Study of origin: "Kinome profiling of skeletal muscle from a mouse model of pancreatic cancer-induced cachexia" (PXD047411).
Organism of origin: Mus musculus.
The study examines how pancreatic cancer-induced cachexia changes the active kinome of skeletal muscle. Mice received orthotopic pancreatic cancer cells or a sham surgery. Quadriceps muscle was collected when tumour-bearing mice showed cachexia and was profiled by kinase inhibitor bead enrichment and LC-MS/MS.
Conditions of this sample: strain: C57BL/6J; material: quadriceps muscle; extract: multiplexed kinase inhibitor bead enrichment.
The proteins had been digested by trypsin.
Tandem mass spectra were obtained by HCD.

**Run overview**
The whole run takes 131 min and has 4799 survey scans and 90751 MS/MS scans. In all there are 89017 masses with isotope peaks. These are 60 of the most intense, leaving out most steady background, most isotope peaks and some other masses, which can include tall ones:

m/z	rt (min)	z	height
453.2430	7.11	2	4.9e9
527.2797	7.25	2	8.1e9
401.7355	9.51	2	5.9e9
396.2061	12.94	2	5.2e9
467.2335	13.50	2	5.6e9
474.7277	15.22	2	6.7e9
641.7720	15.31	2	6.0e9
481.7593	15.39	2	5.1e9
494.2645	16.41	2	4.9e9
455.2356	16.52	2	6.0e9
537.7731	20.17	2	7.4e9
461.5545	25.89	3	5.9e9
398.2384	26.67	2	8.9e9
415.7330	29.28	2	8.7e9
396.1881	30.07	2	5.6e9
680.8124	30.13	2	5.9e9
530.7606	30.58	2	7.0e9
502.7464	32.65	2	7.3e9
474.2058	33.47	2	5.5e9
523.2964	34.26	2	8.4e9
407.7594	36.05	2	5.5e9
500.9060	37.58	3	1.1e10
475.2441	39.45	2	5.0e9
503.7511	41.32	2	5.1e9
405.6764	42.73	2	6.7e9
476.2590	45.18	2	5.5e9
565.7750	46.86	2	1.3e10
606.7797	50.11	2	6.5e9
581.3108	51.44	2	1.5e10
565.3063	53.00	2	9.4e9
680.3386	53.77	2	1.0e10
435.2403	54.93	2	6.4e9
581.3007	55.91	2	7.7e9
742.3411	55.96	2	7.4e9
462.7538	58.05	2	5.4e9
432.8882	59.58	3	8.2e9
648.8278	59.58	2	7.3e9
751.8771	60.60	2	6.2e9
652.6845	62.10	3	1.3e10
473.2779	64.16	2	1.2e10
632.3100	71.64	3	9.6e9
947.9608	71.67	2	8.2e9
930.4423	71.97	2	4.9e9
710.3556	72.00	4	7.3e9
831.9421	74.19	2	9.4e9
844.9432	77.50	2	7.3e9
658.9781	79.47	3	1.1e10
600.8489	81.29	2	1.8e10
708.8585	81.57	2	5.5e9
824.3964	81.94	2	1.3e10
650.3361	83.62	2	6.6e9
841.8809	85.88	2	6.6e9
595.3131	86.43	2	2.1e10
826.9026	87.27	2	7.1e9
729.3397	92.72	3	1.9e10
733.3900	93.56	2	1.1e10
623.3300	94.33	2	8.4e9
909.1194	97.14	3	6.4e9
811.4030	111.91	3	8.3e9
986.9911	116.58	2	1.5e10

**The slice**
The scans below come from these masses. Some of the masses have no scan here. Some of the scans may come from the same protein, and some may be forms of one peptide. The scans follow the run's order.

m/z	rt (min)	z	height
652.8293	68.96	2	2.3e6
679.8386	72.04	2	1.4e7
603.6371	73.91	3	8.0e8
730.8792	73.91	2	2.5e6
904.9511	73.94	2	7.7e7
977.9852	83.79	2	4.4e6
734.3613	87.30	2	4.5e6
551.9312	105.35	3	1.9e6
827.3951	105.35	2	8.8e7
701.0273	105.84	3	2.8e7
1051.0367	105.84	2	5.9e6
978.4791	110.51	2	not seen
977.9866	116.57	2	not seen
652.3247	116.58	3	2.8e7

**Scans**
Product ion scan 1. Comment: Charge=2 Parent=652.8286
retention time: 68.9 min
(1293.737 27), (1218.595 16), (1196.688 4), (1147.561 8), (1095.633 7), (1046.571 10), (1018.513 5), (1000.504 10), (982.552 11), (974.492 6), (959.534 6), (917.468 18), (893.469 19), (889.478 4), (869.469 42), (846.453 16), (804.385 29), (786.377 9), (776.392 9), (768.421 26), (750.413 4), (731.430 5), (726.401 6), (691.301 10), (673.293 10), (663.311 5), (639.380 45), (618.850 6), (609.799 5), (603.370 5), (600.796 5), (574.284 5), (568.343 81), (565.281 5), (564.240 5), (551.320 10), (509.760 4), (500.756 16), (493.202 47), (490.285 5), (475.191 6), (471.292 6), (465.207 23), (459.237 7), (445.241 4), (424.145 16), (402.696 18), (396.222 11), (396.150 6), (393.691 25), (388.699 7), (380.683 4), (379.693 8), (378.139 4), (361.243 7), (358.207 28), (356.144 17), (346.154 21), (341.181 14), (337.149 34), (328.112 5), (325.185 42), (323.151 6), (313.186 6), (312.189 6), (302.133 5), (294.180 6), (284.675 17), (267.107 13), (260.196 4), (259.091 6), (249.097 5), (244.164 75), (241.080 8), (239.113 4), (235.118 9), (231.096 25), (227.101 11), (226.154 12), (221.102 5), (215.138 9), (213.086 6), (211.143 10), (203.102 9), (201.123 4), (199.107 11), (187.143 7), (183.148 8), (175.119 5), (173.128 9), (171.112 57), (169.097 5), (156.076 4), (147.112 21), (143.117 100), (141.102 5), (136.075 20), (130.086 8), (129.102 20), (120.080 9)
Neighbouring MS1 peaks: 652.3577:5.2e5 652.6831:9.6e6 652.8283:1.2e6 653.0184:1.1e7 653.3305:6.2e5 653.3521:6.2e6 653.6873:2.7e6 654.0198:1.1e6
Match: EESLDQLETLK
ID confidence: 0.90
Fragment annotation: y1-H2O = 129.102; y1-NH3 = 130.086; y1 = 147.112; a2 = 231.096; b2-H2O = 241.080; b2 = 259.091; y2 = 260.196; b3-H2O = 328.112; y3 = 361.243; y4 = 490.285; y5 = 603.370; y6 = 731.430; y7 = 846.453; y8 = 959.534; y9 = 1046.571

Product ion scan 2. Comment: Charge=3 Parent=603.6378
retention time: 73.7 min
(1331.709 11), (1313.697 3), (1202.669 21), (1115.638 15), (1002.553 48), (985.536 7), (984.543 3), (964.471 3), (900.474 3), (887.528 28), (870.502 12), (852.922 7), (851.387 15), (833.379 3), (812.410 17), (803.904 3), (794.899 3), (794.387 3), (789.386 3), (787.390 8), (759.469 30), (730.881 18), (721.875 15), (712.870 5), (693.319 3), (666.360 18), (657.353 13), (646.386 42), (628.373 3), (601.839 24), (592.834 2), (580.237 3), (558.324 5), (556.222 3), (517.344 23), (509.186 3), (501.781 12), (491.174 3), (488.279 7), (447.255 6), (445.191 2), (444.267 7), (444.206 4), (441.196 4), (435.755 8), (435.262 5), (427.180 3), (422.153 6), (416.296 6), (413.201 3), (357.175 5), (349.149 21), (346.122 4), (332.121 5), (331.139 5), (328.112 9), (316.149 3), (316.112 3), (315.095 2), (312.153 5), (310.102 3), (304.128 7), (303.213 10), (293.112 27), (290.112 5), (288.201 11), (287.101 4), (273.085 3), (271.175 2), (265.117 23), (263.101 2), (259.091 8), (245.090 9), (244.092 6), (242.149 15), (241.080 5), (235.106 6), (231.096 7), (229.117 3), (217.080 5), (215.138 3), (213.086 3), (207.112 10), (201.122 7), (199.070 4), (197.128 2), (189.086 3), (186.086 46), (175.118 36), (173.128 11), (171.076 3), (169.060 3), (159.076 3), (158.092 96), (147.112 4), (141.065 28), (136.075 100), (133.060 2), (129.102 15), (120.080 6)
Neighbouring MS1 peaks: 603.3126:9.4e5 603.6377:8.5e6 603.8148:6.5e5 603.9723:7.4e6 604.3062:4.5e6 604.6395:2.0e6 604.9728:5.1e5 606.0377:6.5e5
Match: NAYEESLDQLETLKR
ID confidence: 0.99
Fragment annotation: immonium Y = 136.075; a2 = 158.092; b2-NH3 = 169.060; int. SL-CO = 173.128; y1 = 175.118; b2 = 186.086; int. ES-CO = 189.086; int. TL-H2O = 197.128; int. ES-H2O = 199.070; int. SL = 201.122; int. AY-CO = 207.112; int. ET-H2O = 213.086; int. TL = 215.138; int. ES = 217.080; int. LD = 229.117; int. ET = 231.096; int. AY = 235.106; int. EE-H2O = 241.080; int. DQ = 244.092; int. EE = 259.091; int. YE-CO = 265.117; int. YE = 293.112; y2 = 303.213; int. SLD = 316.149; int. EES-H2O = 328.112; b3-H2O = 331.139; b3-NH3 = 332.121; int. EES = 346.122; b3 = 349.149; int. LDQ = 357.175; y3 = 416.296; int. YEE = 422.153; y7-H2O(2+) = 435.262; y7-NH3(2+) = 435.755; int. SLDQ = 444.206; y7(2+) = 444.267; int. ESLD = 445.191; y8(2+) = 501.781; int. YEES = 509.186; y4 = 517.344; y9(2+) = 558.324; y10-H2O(2+) = 592.834; y10(2+) = 601.839; y5-H2O = 628.373; y5 = 646.386; y11-H2O(2+) = 657.353; y11(2+) = 666.360; y12-H2O(2+) = 721.875; y12(2+) = 730.881; y6 = 759.469; y13-NH3(2+) = 803.904; y13(2+) = 812.410; y7-NH3 = 870.502; y7 = 887.528; y8-H2O = 984.543; y8-NH3 = 985.536; y8 = 1002.553; y9 = 1115.638; y10 = 1202.669; y11-H2O = 1313.697; y11 = 1331.709
Likely also present: AGLLGTLEEM(ox)R, 2+, precursor 603.31. Ions: b3 = 242.149; y4 = 580.237; y5 = 693.319; y7 = 851.387; y8 = 964.471

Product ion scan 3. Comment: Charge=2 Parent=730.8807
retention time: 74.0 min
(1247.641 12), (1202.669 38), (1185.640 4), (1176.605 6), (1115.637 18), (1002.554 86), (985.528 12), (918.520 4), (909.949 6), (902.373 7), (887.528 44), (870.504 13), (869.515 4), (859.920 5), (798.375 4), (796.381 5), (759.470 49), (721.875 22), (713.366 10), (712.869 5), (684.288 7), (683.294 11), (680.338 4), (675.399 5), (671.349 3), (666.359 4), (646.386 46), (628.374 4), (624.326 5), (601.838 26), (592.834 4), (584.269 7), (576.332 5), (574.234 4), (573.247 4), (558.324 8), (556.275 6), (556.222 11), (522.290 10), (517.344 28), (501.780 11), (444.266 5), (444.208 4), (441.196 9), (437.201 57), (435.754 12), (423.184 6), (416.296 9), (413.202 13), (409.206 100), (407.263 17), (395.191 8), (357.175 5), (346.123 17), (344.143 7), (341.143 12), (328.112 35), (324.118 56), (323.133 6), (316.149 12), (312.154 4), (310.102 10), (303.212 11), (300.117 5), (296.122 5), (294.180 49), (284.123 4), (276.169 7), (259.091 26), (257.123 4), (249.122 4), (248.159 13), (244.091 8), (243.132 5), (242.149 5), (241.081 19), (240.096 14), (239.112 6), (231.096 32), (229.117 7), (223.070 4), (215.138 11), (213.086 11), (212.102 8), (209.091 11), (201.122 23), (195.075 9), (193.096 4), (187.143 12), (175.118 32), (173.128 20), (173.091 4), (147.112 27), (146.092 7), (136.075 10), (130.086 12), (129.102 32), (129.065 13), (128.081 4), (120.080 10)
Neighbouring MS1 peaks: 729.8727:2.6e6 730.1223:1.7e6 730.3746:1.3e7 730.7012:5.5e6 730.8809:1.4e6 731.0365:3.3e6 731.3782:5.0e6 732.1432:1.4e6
Relative to scan 1, this peptide measures about 156.10 Da heavier. Recurring here: that scan's b2. Moved by the same mass: that scan's y1 to 303.212 (y2 here), y2 to 416.296 (y3 here), y3 to 517.344 (y4 here), y4 to 646.386 (y5 here), y5 to 759.470 (y6 here).
Match: EESLDQLETLKR
ID confidence: 0.99
Fragment annotation: int. SL-CO = 173.128; y1 = 175.118; int. TL-CO = 187.143; int. SL = 201.122; int. TL = 215.138; int. LD = 229.117; a2 = 231.096; b2-H2O = 241.081; int. QL = 242.149; int. LE = 243.132; int. DQ = 244.091; b2 = 259.091; y2 = 303.212; int. SLD = 316.149; b3-H2O = 328.112; b3 = 346.123; int. LDQ = 357.175; y3 = 416.296; y7-NH3(2+) = 435.754; b4-H2O = 441.196; int. SLDQ = 444.208; y7(2+) = 444.266; y8(2+) = 501.780; y4 = 517.344; b5-H2O = 556.222; y9(2+) = 558.324; b5 = 574.234; y10-H2O(2+) = 592.834; y10(2+) = 601.838; y5-H2O = 628.374; y5 = 646.386; y11(2+) = 666.359; precursor-H2O(2+) = 721.875; y6 = 759.470; y7-H2O = 869.515; y7-NH3 = 870.504; y7 = 887.528; y8-NH3 = 985.528; y8 = 1002.554; y9 = 1115.637; y10-NH3 = 1185.640; y10 = 1202.669

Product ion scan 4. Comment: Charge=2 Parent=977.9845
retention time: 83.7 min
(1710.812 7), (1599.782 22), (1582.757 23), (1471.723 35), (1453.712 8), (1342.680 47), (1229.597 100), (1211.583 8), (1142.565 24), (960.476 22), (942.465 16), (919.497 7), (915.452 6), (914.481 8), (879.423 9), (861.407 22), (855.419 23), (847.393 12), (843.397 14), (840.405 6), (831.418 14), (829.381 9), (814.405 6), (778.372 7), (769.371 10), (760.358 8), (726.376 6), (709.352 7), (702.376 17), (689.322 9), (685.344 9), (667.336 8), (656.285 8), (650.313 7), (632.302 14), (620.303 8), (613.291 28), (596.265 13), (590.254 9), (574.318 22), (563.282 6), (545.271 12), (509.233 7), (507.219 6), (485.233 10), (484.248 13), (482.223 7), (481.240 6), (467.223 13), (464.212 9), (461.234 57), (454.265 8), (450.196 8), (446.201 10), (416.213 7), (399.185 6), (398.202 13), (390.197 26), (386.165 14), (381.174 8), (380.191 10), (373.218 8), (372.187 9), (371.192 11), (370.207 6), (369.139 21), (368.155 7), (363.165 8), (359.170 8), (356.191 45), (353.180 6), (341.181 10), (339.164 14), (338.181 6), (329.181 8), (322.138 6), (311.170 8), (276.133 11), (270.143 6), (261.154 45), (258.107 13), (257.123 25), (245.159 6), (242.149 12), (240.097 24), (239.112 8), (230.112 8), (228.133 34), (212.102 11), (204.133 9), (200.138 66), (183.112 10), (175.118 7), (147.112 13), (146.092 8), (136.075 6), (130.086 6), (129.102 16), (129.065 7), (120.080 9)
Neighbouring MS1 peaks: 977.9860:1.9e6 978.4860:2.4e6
Match: NLQQEISD(-h2o)LTEQIAEGGK
ID confidence: 0.55
Other possibilities: NLQQEISDLT(-h2o)EQIAEGGK (confidence 0.30)
The site of the modification is ambiguous.
Fragment annotation, taking the likeliest candidate: y1-H2O = 129.102; y1-NH3 = 130.086; y1 = 147.112; a2 = 200.138; y2 = 204.133; b2 = 228.133; int. QE-CO = 230.112; int. QE-H2O = 240.097; int. LQ = 242.149; int. QQ = 257.123; int. QE = 258.107; y3 = 261.154; b3-H2O = 338.181; b3-NH3 = 339.164; int. QEI-H2O = 353.180; b3 = 356.191; int. QQE-H2O = 368.155; int. LQQ = 370.207; int. QEI = 371.192; y4-H2O = 372.187; int. QQE = 386.165; y4 = 390.197; int. SD(-h2o)LT = 399.185; y5 = 461.234; b4-NH3 = 467.223; b4 = 484.248; y6 = 574.318; b5-NH3 = 596.265; b5 = 613.291; y7-NH3 = 685.344; y7 = 702.376; b6-NH3 = 709.352; b6 = 726.376; y8 = 831.418; y16-H2O(2+) = 855.419; y11 = 1142.565; y12-H2O = 1211.583; y12 = 1229.597; y13 = 1342.680; y14-H2O = 1453.712; y14 = 1471.723; y15-NH3 = 1582.757; y15 = 1599.782; y16-NH3 = 1710.812

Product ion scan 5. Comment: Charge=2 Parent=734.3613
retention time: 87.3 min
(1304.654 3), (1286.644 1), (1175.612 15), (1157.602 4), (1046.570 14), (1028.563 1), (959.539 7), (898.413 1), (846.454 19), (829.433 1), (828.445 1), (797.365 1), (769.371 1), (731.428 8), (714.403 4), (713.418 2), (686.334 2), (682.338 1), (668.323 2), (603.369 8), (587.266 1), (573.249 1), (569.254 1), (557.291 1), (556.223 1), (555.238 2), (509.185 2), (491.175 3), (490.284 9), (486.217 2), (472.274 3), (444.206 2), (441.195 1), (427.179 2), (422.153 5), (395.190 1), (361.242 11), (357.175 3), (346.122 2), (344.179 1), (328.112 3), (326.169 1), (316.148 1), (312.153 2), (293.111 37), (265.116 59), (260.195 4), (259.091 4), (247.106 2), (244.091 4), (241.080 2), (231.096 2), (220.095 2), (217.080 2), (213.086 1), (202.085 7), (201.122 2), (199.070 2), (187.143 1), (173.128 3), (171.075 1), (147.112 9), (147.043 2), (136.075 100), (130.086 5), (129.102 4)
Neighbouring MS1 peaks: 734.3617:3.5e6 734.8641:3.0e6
Against scan 1, the neutral mass is about 163.07 Da heavier. The peaks in common include that scan's y2, y3, y4, y5, y6, y7, y8 and y9. Shifted by that mass: scan 1's b2 to 422.153 (b3 here).
Match: YEESLDQLETLK
ID confidence: 0.99
Fragment annotation: y1-H2O = 129.102; y1-NH3 = 130.086; immonium Y = 136.075; y1 = 147.112; int. SL-CO = 173.128; int. ES-H2O = 199.070; int. SL = 201.122; int. ET-H2O = 213.086; int. ES = 217.080; int. ET = 231.096; int. EE-H2O = 241.080; int. DQ = 244.091; int. EE = 259.091; y2 = 260.195; a2 = 265.116; b2 = 293.111; int. SLD = 316.148; int. LET-H2O = 326.169; int. EES-H2O = 328.112; int. LET = 344.179; int. EES = 346.122; int. LDQ = 357.175; y3 = 361.242; b3 = 422.153; int. SLDQ = 444.206; y4-H2O = 472.274; int. DQLE = 486.217; y4 = 490.284; b4-H2O = 491.175; b4 = 509.185; y5 = 603.369; y6-H2O = 713.418; y6-NH3 = 714.403; y6 = 731.428; y7-H2O = 828.445; y7-NH3 = 829.433; y7 = 846.454; y8 = 959.539; y9-H2O = 1028.563; y9 = 1046.570; y10-H2O = 1157.602; y10 = 1175.612; y11-H2O = 1286.644; y11 = 1304.654

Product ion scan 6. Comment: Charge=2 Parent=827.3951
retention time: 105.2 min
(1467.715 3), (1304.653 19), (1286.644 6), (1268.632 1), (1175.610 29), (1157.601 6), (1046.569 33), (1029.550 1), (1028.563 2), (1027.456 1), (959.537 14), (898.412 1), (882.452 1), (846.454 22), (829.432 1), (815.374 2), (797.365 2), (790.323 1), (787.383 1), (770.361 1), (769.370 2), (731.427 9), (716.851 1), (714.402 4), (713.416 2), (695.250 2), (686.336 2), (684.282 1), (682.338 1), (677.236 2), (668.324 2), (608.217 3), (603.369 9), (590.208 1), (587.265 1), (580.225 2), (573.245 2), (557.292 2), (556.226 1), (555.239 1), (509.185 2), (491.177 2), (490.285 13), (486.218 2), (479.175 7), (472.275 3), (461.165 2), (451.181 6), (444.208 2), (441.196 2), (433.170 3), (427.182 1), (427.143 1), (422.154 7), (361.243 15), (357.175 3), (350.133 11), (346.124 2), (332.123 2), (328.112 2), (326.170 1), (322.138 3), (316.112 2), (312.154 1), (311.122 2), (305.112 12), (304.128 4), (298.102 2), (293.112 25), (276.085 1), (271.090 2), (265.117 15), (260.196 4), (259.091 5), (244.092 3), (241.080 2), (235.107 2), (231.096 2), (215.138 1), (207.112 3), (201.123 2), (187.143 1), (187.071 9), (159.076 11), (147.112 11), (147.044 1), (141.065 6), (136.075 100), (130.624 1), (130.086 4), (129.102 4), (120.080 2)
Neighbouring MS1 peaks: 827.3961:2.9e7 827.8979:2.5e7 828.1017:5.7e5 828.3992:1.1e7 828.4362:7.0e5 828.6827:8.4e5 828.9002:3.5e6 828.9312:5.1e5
Against scan 5, the neutral mass is about 186.07 Da heavier. The peaks in common include that scan's y4, y5, y6, y7, y8, y9, y10 and y11. Moved by the same mass: scan 5's b2 to 479.175 (b4 here), b3 to 608.217 (b5 here), b4 to 695.250 (b6 here).
Match: N(deam)AYEESLDQLETLK
ID confidence: 0.99
Fragment annotation: y1-H2O = 129.102; y1-NH3 = 130.086; immonium Y = 136.075; y1 = 147.112; a2 = 159.076; b2 = 187.071; int. TL-CO = 187.143; int. SL = 201.123; int. AY-CO = 207.112; int. TL = 215.138; int. ET = 231.096; int. AY = 235.107; int. EE-H2O = 241.080; int. DQ = 244.092; int. EE = 259.091; y2 = 260.196; int. YE-CO = 265.117; int. YE = 293.112; a3 = 322.138; int. EES-H2O = 328.112; b3-H2O = 332.123; int. EES = 346.124; b3 = 350.133; int. LDQ = 357.175; y3 = 361.243; int. YEE = 422.154; int. SLDQ = 444.208; a4 = 451.181; b4-H2O = 461.165; y4-H2O = 472.275; b4 = 479.175; int. DQLE = 486.218; y4 = 490.285; int. YEES = 509.185; a5 = 580.225; b5-H2O = 590.208; y5 = 603.369; b5 = 608.217; b6-H2O = 677.236; b6 = 695.250; y6-H2O = 713.416; y6-NH3 = 714.402; y6 = 731.427; b7-H2O = 790.323; y7-NH3 = 829.432; y7 = 846.454; y8 = 959.537; y9-H2O = 1028.563; y9-NH3 = 1029.550; y9 = 1046.569; y10-H2O = 1157.601; y10 = 1175.610; y11-H2O = 1286.644; y11 = 1304.653; y12 = 1467.715

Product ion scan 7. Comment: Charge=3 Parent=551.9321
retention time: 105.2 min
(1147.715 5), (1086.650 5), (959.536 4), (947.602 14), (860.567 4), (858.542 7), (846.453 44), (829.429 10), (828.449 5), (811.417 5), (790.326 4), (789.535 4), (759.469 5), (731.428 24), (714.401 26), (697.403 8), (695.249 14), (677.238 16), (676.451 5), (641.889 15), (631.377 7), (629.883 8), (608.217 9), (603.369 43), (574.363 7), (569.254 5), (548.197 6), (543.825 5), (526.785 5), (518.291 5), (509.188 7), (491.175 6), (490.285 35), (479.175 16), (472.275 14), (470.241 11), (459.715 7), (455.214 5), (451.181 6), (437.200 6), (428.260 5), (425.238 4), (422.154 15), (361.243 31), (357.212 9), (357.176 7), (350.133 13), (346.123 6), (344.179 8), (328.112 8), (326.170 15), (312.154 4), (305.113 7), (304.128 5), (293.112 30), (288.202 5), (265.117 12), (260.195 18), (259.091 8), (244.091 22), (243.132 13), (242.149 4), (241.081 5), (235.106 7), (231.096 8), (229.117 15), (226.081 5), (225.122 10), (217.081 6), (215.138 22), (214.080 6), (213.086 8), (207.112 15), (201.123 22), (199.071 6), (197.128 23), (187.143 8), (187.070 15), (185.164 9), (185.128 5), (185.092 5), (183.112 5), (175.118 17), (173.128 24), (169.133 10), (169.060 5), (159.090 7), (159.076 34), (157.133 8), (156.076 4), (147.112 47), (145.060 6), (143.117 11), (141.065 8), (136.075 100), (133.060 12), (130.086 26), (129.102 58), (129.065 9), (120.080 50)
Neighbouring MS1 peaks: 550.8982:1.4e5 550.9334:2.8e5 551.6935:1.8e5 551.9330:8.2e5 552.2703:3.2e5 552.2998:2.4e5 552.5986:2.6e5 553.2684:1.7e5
Same neutral mass as scan 6, at another charge and at about the same time. Shared peaks include scan 6's y1, y2, y3, y4, y5, y6, y7 and y8.
Match: N(deam)AYEESLDQLETLK
ID confidence: 0.98
Fragment annotation: y1-H2O = 129.102; y1-NH3 = 130.086; immonium Y = 136.075; y1 = 147.112; a2 = 159.076; b2-H2O = 169.060; int. SL-CO = 173.128; int. SL-H2O = 183.112; b2 = 187.070; int. TL-CO = 187.143; int. TL-H2O = 197.128; int. ES-H2O = 199.071; int. SL = 201.123; int. AY-CO = 207.112; int. ET-H2O = 213.086; int. TL = 215.138; int. ES = 217.081; int. LE-H2O = 225.122; int. LD = 229.117; int. ET = 231.096; int. AY = 235.106; int. EE-H2O = 241.081; int. QL = 242.149; int. LE = 243.132; int. DQ = 244.091; int. EE = 259.091; y2 = 260.195; int. YE-CO = 265.117; int. YE = 293.112; int. LET-H2O = 326.170; int. EES-H2O = 328.112; int. LET = 344.179; int. EES = 346.123; b3 = 350.133; int. LDQ = 357.176; y6-H2O(2+) = 357.212; y3 = 361.243; int. YEE = 422.154; a4 = 451.181; y4-H2O = 472.275; b4 = 479.175; y4 = 490.285; int. YEES = 509.188; y5 = 603.369; b5 = 608.217; b6-H2O = 677.238; b6 = 695.249; y6-NH3 = 714.401; y6 = 731.428; b7-H2O = 790.326; y7-H2O = 828.449; y7-NH3 = 829.429; y7 = 846.453; y8 = 959.536

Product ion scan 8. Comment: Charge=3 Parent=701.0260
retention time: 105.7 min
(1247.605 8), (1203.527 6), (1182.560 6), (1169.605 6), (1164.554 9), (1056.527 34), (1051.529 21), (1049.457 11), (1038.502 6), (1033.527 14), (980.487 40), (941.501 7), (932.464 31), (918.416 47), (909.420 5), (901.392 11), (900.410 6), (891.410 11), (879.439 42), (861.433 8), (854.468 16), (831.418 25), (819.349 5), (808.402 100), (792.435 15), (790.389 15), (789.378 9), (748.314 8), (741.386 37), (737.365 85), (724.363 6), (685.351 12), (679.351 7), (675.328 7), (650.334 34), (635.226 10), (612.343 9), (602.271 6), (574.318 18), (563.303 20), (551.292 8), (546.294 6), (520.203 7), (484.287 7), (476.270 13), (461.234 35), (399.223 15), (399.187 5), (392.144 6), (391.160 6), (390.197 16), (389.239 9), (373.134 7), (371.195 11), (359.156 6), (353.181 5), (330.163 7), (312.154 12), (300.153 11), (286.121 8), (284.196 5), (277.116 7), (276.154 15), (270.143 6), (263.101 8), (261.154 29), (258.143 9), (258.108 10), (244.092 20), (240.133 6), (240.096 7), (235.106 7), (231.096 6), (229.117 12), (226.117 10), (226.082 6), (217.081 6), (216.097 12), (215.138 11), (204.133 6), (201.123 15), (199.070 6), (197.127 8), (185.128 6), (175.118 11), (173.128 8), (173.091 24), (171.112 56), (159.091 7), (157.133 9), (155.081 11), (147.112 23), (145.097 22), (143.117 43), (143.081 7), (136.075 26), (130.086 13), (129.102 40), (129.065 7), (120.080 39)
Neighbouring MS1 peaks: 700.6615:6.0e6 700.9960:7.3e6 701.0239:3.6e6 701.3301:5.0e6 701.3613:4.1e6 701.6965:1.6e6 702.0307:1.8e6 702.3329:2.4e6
Match: KNLQQEISDLTEQIAEGGK
ID confidence: 0.99
Fragment annotation: y1-H2O = 129.102; y1-NH3 = 130.086; y1 = 147.112; y2 = 204.133; int. EGG-H2O = 226.082; b2-NH3 = 226.117; int. AEG-H2O = 240.096; int. EGG = 244.092; int. AEG = 258.108; y3 = 261.154; int. EIS-H2O = 312.154; int. EIS = 330.163; int. TEQ = 359.156; b6(2+) = 371.195; y4 = 390.197; y5 = 461.234; b4 = 484.287; y6 = 574.318; b5 = 612.343; y7-NH3 = 685.351; b6-NH3 = 724.363; b6 = 741.386; y8 = 831.418; b7 = 854.468; y9 = 932.464; b8 = 941.501; b9 = 1056.527; b10 = 1169.605; y12 = 1247.605

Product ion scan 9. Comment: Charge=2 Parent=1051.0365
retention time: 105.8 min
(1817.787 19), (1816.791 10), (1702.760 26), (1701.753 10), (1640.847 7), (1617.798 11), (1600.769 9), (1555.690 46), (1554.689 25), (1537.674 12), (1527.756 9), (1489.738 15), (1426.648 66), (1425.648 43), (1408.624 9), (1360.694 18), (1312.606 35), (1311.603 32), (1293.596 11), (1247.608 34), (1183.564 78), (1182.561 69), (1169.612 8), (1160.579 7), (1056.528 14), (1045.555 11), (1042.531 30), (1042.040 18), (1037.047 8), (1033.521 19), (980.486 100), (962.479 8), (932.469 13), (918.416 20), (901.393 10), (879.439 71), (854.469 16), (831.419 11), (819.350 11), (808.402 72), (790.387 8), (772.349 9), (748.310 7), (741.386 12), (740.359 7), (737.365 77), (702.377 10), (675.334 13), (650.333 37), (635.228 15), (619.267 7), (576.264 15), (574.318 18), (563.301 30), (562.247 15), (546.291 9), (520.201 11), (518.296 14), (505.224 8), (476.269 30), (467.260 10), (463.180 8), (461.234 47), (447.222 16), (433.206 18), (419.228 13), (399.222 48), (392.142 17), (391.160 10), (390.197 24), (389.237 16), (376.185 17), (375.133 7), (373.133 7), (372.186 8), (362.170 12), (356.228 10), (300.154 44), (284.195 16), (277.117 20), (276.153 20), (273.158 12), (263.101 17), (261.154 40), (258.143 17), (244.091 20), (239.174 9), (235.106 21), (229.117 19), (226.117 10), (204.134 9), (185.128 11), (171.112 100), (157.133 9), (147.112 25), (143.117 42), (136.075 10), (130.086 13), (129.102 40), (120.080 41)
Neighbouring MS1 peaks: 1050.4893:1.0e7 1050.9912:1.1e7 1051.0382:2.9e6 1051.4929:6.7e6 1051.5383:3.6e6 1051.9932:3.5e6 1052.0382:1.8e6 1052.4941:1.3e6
The same neutral mass as scan 8, in a different charge state and at about the same time. Shared peaks include that scan's y2, y3, y4, y5, y6, y8, y9 and y12.
Match: KNLQQEISDLTEQIAEGGK
ID confidence: 0.99
Fragment annotation: y1-H2O = 129.102; y1-NH3 = 130.086; y1 = 147.112; y2 = 204.134; b2-NH3 = 226.117; int. EGG = 244.091; y3 = 261.154; b3 = 356.228; y4-H2O = 372.186; y4 = 390.197; y5 = 461.234; b4-NH3 = 467.260; y6 = 574.318; y7 = 702.377; b6 = 741.386; y8 = 831.419; b7 = 854.469; y9 = 932.469; precursor-H2O(2+) = 1042.040; precursor-NH3(2+) = 1042.531; y10 = 1045.555; b9 = 1056.528; y11 = 1160.579; b10 = 1169.612; y12 = 1247.608; y13 = 1360.694; y14 = 1489.738; b13 = 1527.756; y15-NH3 = 1600.769; y15 = 1617.798; b14 = 1640.847

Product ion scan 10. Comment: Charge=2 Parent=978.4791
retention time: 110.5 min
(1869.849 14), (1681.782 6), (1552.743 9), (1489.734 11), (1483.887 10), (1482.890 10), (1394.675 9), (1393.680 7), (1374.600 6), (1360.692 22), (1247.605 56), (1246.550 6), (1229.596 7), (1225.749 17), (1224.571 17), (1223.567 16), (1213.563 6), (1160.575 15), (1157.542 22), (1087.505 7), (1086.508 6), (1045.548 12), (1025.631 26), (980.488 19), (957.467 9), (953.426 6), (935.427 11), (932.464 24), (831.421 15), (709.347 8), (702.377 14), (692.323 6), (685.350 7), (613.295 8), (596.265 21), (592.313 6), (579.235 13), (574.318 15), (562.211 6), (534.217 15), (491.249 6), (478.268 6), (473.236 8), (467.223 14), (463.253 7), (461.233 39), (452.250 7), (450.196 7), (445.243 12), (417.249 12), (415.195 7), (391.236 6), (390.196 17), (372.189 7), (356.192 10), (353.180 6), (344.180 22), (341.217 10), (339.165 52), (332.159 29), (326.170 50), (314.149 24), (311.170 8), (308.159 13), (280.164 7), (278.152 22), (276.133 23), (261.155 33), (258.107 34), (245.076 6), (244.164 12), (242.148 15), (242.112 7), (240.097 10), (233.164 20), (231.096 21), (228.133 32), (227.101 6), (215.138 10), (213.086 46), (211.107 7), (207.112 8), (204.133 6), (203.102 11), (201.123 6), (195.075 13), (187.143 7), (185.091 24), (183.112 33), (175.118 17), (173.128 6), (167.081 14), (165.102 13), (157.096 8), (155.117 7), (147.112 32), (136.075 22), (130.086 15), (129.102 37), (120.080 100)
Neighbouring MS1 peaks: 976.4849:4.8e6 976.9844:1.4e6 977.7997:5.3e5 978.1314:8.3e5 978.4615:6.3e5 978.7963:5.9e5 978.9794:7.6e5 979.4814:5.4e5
Relative to scan 8, this peptide measures about 145.11 Da lighter. Shared peaks include scan 8's y2, y3, y4, y5, y6, y8, y9 and y12. Moved by the same mass: scan 8's b5 to 467.223 (b4 here), b6 to 596.265 (b5 here), b7 to 709.347 (b6 here).
Match: NLQQ(-nh3)EISDLTEQIAEGGK
ID confidence: 0.50
Other possibilities: NLQ(-nh3)QEISDLTEQIAEGGK (confidence 0.20)
The site of the modification is ambiguous.
Fragment annotation, taking the likeliest candidate: y1-H2O = 129.102; y1-NH3 = 130.086; y1 = 147.112; y2 = 204.133; b2-NH3 = 211.107; b2 = 228.133; int. AEG-H2O = 240.097; int. AEG = 258.107; y3 = 261.155; int. LTE-H2O = 326.170; b3-NH3 = 339.165; int. LTE = 344.180; int. LQQ(-nh3) = 353.180; b3 = 356.192; y4-H2O = 372.189; y4 = 390.196; b4-NH3 = 450.196; y5 = 461.233; b4 = 467.223; y6 = 574.318; b5-NH3 = 579.235; b5 = 596.265; y7-NH3 = 685.350; b6-NH3 = 692.323; y7 = 702.377; b6 = 709.347; y8 = 831.421; y9 = 932.464; y10 = 1045.548; y11 = 1160.575; y12-H2O = 1229.596; y12 = 1247.605; y13 = 1360.692; y14 = 1489.734

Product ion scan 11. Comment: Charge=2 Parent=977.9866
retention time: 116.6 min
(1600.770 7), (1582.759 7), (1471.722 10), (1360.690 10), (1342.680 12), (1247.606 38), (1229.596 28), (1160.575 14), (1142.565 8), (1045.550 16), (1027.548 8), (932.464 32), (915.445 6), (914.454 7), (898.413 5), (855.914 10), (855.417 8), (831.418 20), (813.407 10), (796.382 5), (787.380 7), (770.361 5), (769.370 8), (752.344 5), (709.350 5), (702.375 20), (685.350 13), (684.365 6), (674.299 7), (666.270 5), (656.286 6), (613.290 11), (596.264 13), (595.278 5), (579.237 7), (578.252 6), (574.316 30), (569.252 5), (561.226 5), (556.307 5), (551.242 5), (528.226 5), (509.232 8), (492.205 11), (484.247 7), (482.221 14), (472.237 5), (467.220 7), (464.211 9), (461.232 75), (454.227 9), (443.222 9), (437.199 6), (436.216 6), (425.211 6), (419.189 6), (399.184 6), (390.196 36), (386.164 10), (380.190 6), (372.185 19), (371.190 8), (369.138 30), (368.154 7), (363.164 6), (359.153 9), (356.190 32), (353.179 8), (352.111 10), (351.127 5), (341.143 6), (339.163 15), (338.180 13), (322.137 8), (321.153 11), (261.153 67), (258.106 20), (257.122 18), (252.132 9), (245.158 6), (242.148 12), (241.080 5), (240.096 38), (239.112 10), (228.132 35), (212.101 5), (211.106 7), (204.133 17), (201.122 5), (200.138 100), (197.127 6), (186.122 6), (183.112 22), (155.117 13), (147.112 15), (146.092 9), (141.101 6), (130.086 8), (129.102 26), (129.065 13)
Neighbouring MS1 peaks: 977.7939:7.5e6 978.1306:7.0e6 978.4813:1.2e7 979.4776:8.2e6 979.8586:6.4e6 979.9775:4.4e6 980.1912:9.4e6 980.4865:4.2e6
Match: unidentified

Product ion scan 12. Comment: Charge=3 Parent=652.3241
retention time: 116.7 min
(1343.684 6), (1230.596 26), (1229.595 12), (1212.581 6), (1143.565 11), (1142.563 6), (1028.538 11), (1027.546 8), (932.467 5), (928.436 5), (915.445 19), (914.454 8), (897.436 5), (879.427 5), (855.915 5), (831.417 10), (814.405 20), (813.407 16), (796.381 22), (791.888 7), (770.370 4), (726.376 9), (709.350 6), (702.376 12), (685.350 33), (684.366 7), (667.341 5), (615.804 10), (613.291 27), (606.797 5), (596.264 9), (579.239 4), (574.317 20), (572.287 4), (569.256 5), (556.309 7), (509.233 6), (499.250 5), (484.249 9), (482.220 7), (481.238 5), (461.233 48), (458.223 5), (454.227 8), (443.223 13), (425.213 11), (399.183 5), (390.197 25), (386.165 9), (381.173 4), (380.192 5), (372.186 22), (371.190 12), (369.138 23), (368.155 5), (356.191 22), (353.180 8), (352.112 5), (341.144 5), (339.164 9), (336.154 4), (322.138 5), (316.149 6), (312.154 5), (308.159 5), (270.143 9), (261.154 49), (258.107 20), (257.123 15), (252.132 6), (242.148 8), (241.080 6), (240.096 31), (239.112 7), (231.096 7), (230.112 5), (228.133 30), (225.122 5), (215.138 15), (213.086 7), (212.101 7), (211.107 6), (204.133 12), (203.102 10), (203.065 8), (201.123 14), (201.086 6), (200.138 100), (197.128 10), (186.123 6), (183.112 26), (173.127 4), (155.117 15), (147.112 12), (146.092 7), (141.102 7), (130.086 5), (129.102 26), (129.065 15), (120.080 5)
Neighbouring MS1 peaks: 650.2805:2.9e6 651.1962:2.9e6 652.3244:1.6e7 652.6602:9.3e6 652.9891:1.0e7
Match: unidentified

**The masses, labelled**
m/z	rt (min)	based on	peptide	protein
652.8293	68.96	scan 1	EESLDQLETLK	Myh4 (or a close relative)
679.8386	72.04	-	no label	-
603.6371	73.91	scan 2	NAYEESLDQLETLKR	Myh4 (or a close relative)
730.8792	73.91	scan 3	EESLDQLETLKR	Myh4 (or a close relative)
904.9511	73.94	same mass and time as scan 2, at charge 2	NAYEESLDQLETLKR	Myh4 (or a close relative)
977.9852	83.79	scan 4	NLQQEISD(-h2o)LTEQIAEGGK (site uncertain)	Myh4 (or a close relative)
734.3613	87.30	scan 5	YEESLDQLETLK	Myh4 (or a close relative)
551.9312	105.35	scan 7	N(deam)AYEESLDQLETLK	Myh4 (or a close relative)
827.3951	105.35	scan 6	N(deam)AYEESLDQLETLK	Myh4 (or a close relative)
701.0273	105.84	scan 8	KNLQQEISDLTEQIAEGGK	Myh4 (or a close relative)
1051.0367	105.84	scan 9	KNLQQEISDLTEQIAEGGK	Myh4 (or a close relative)
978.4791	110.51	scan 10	NLQQ(-nh3)EISDLTEQIAEGGK (uncertain)	Myh4 (or a close relative), if the peptide is right
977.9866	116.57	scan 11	no label	-
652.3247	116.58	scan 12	no label	-

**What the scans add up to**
- Scans 1, 2, 3, 4, 5, 6, 7, 8 and 9: 7 peptides of Myosin-4 (Myh4, Q5SX39). These scans cover residues 1490-1504 and 1507-1525 of its 1939 residues. Each could also come from a close relative. Scan 10 may belong here too.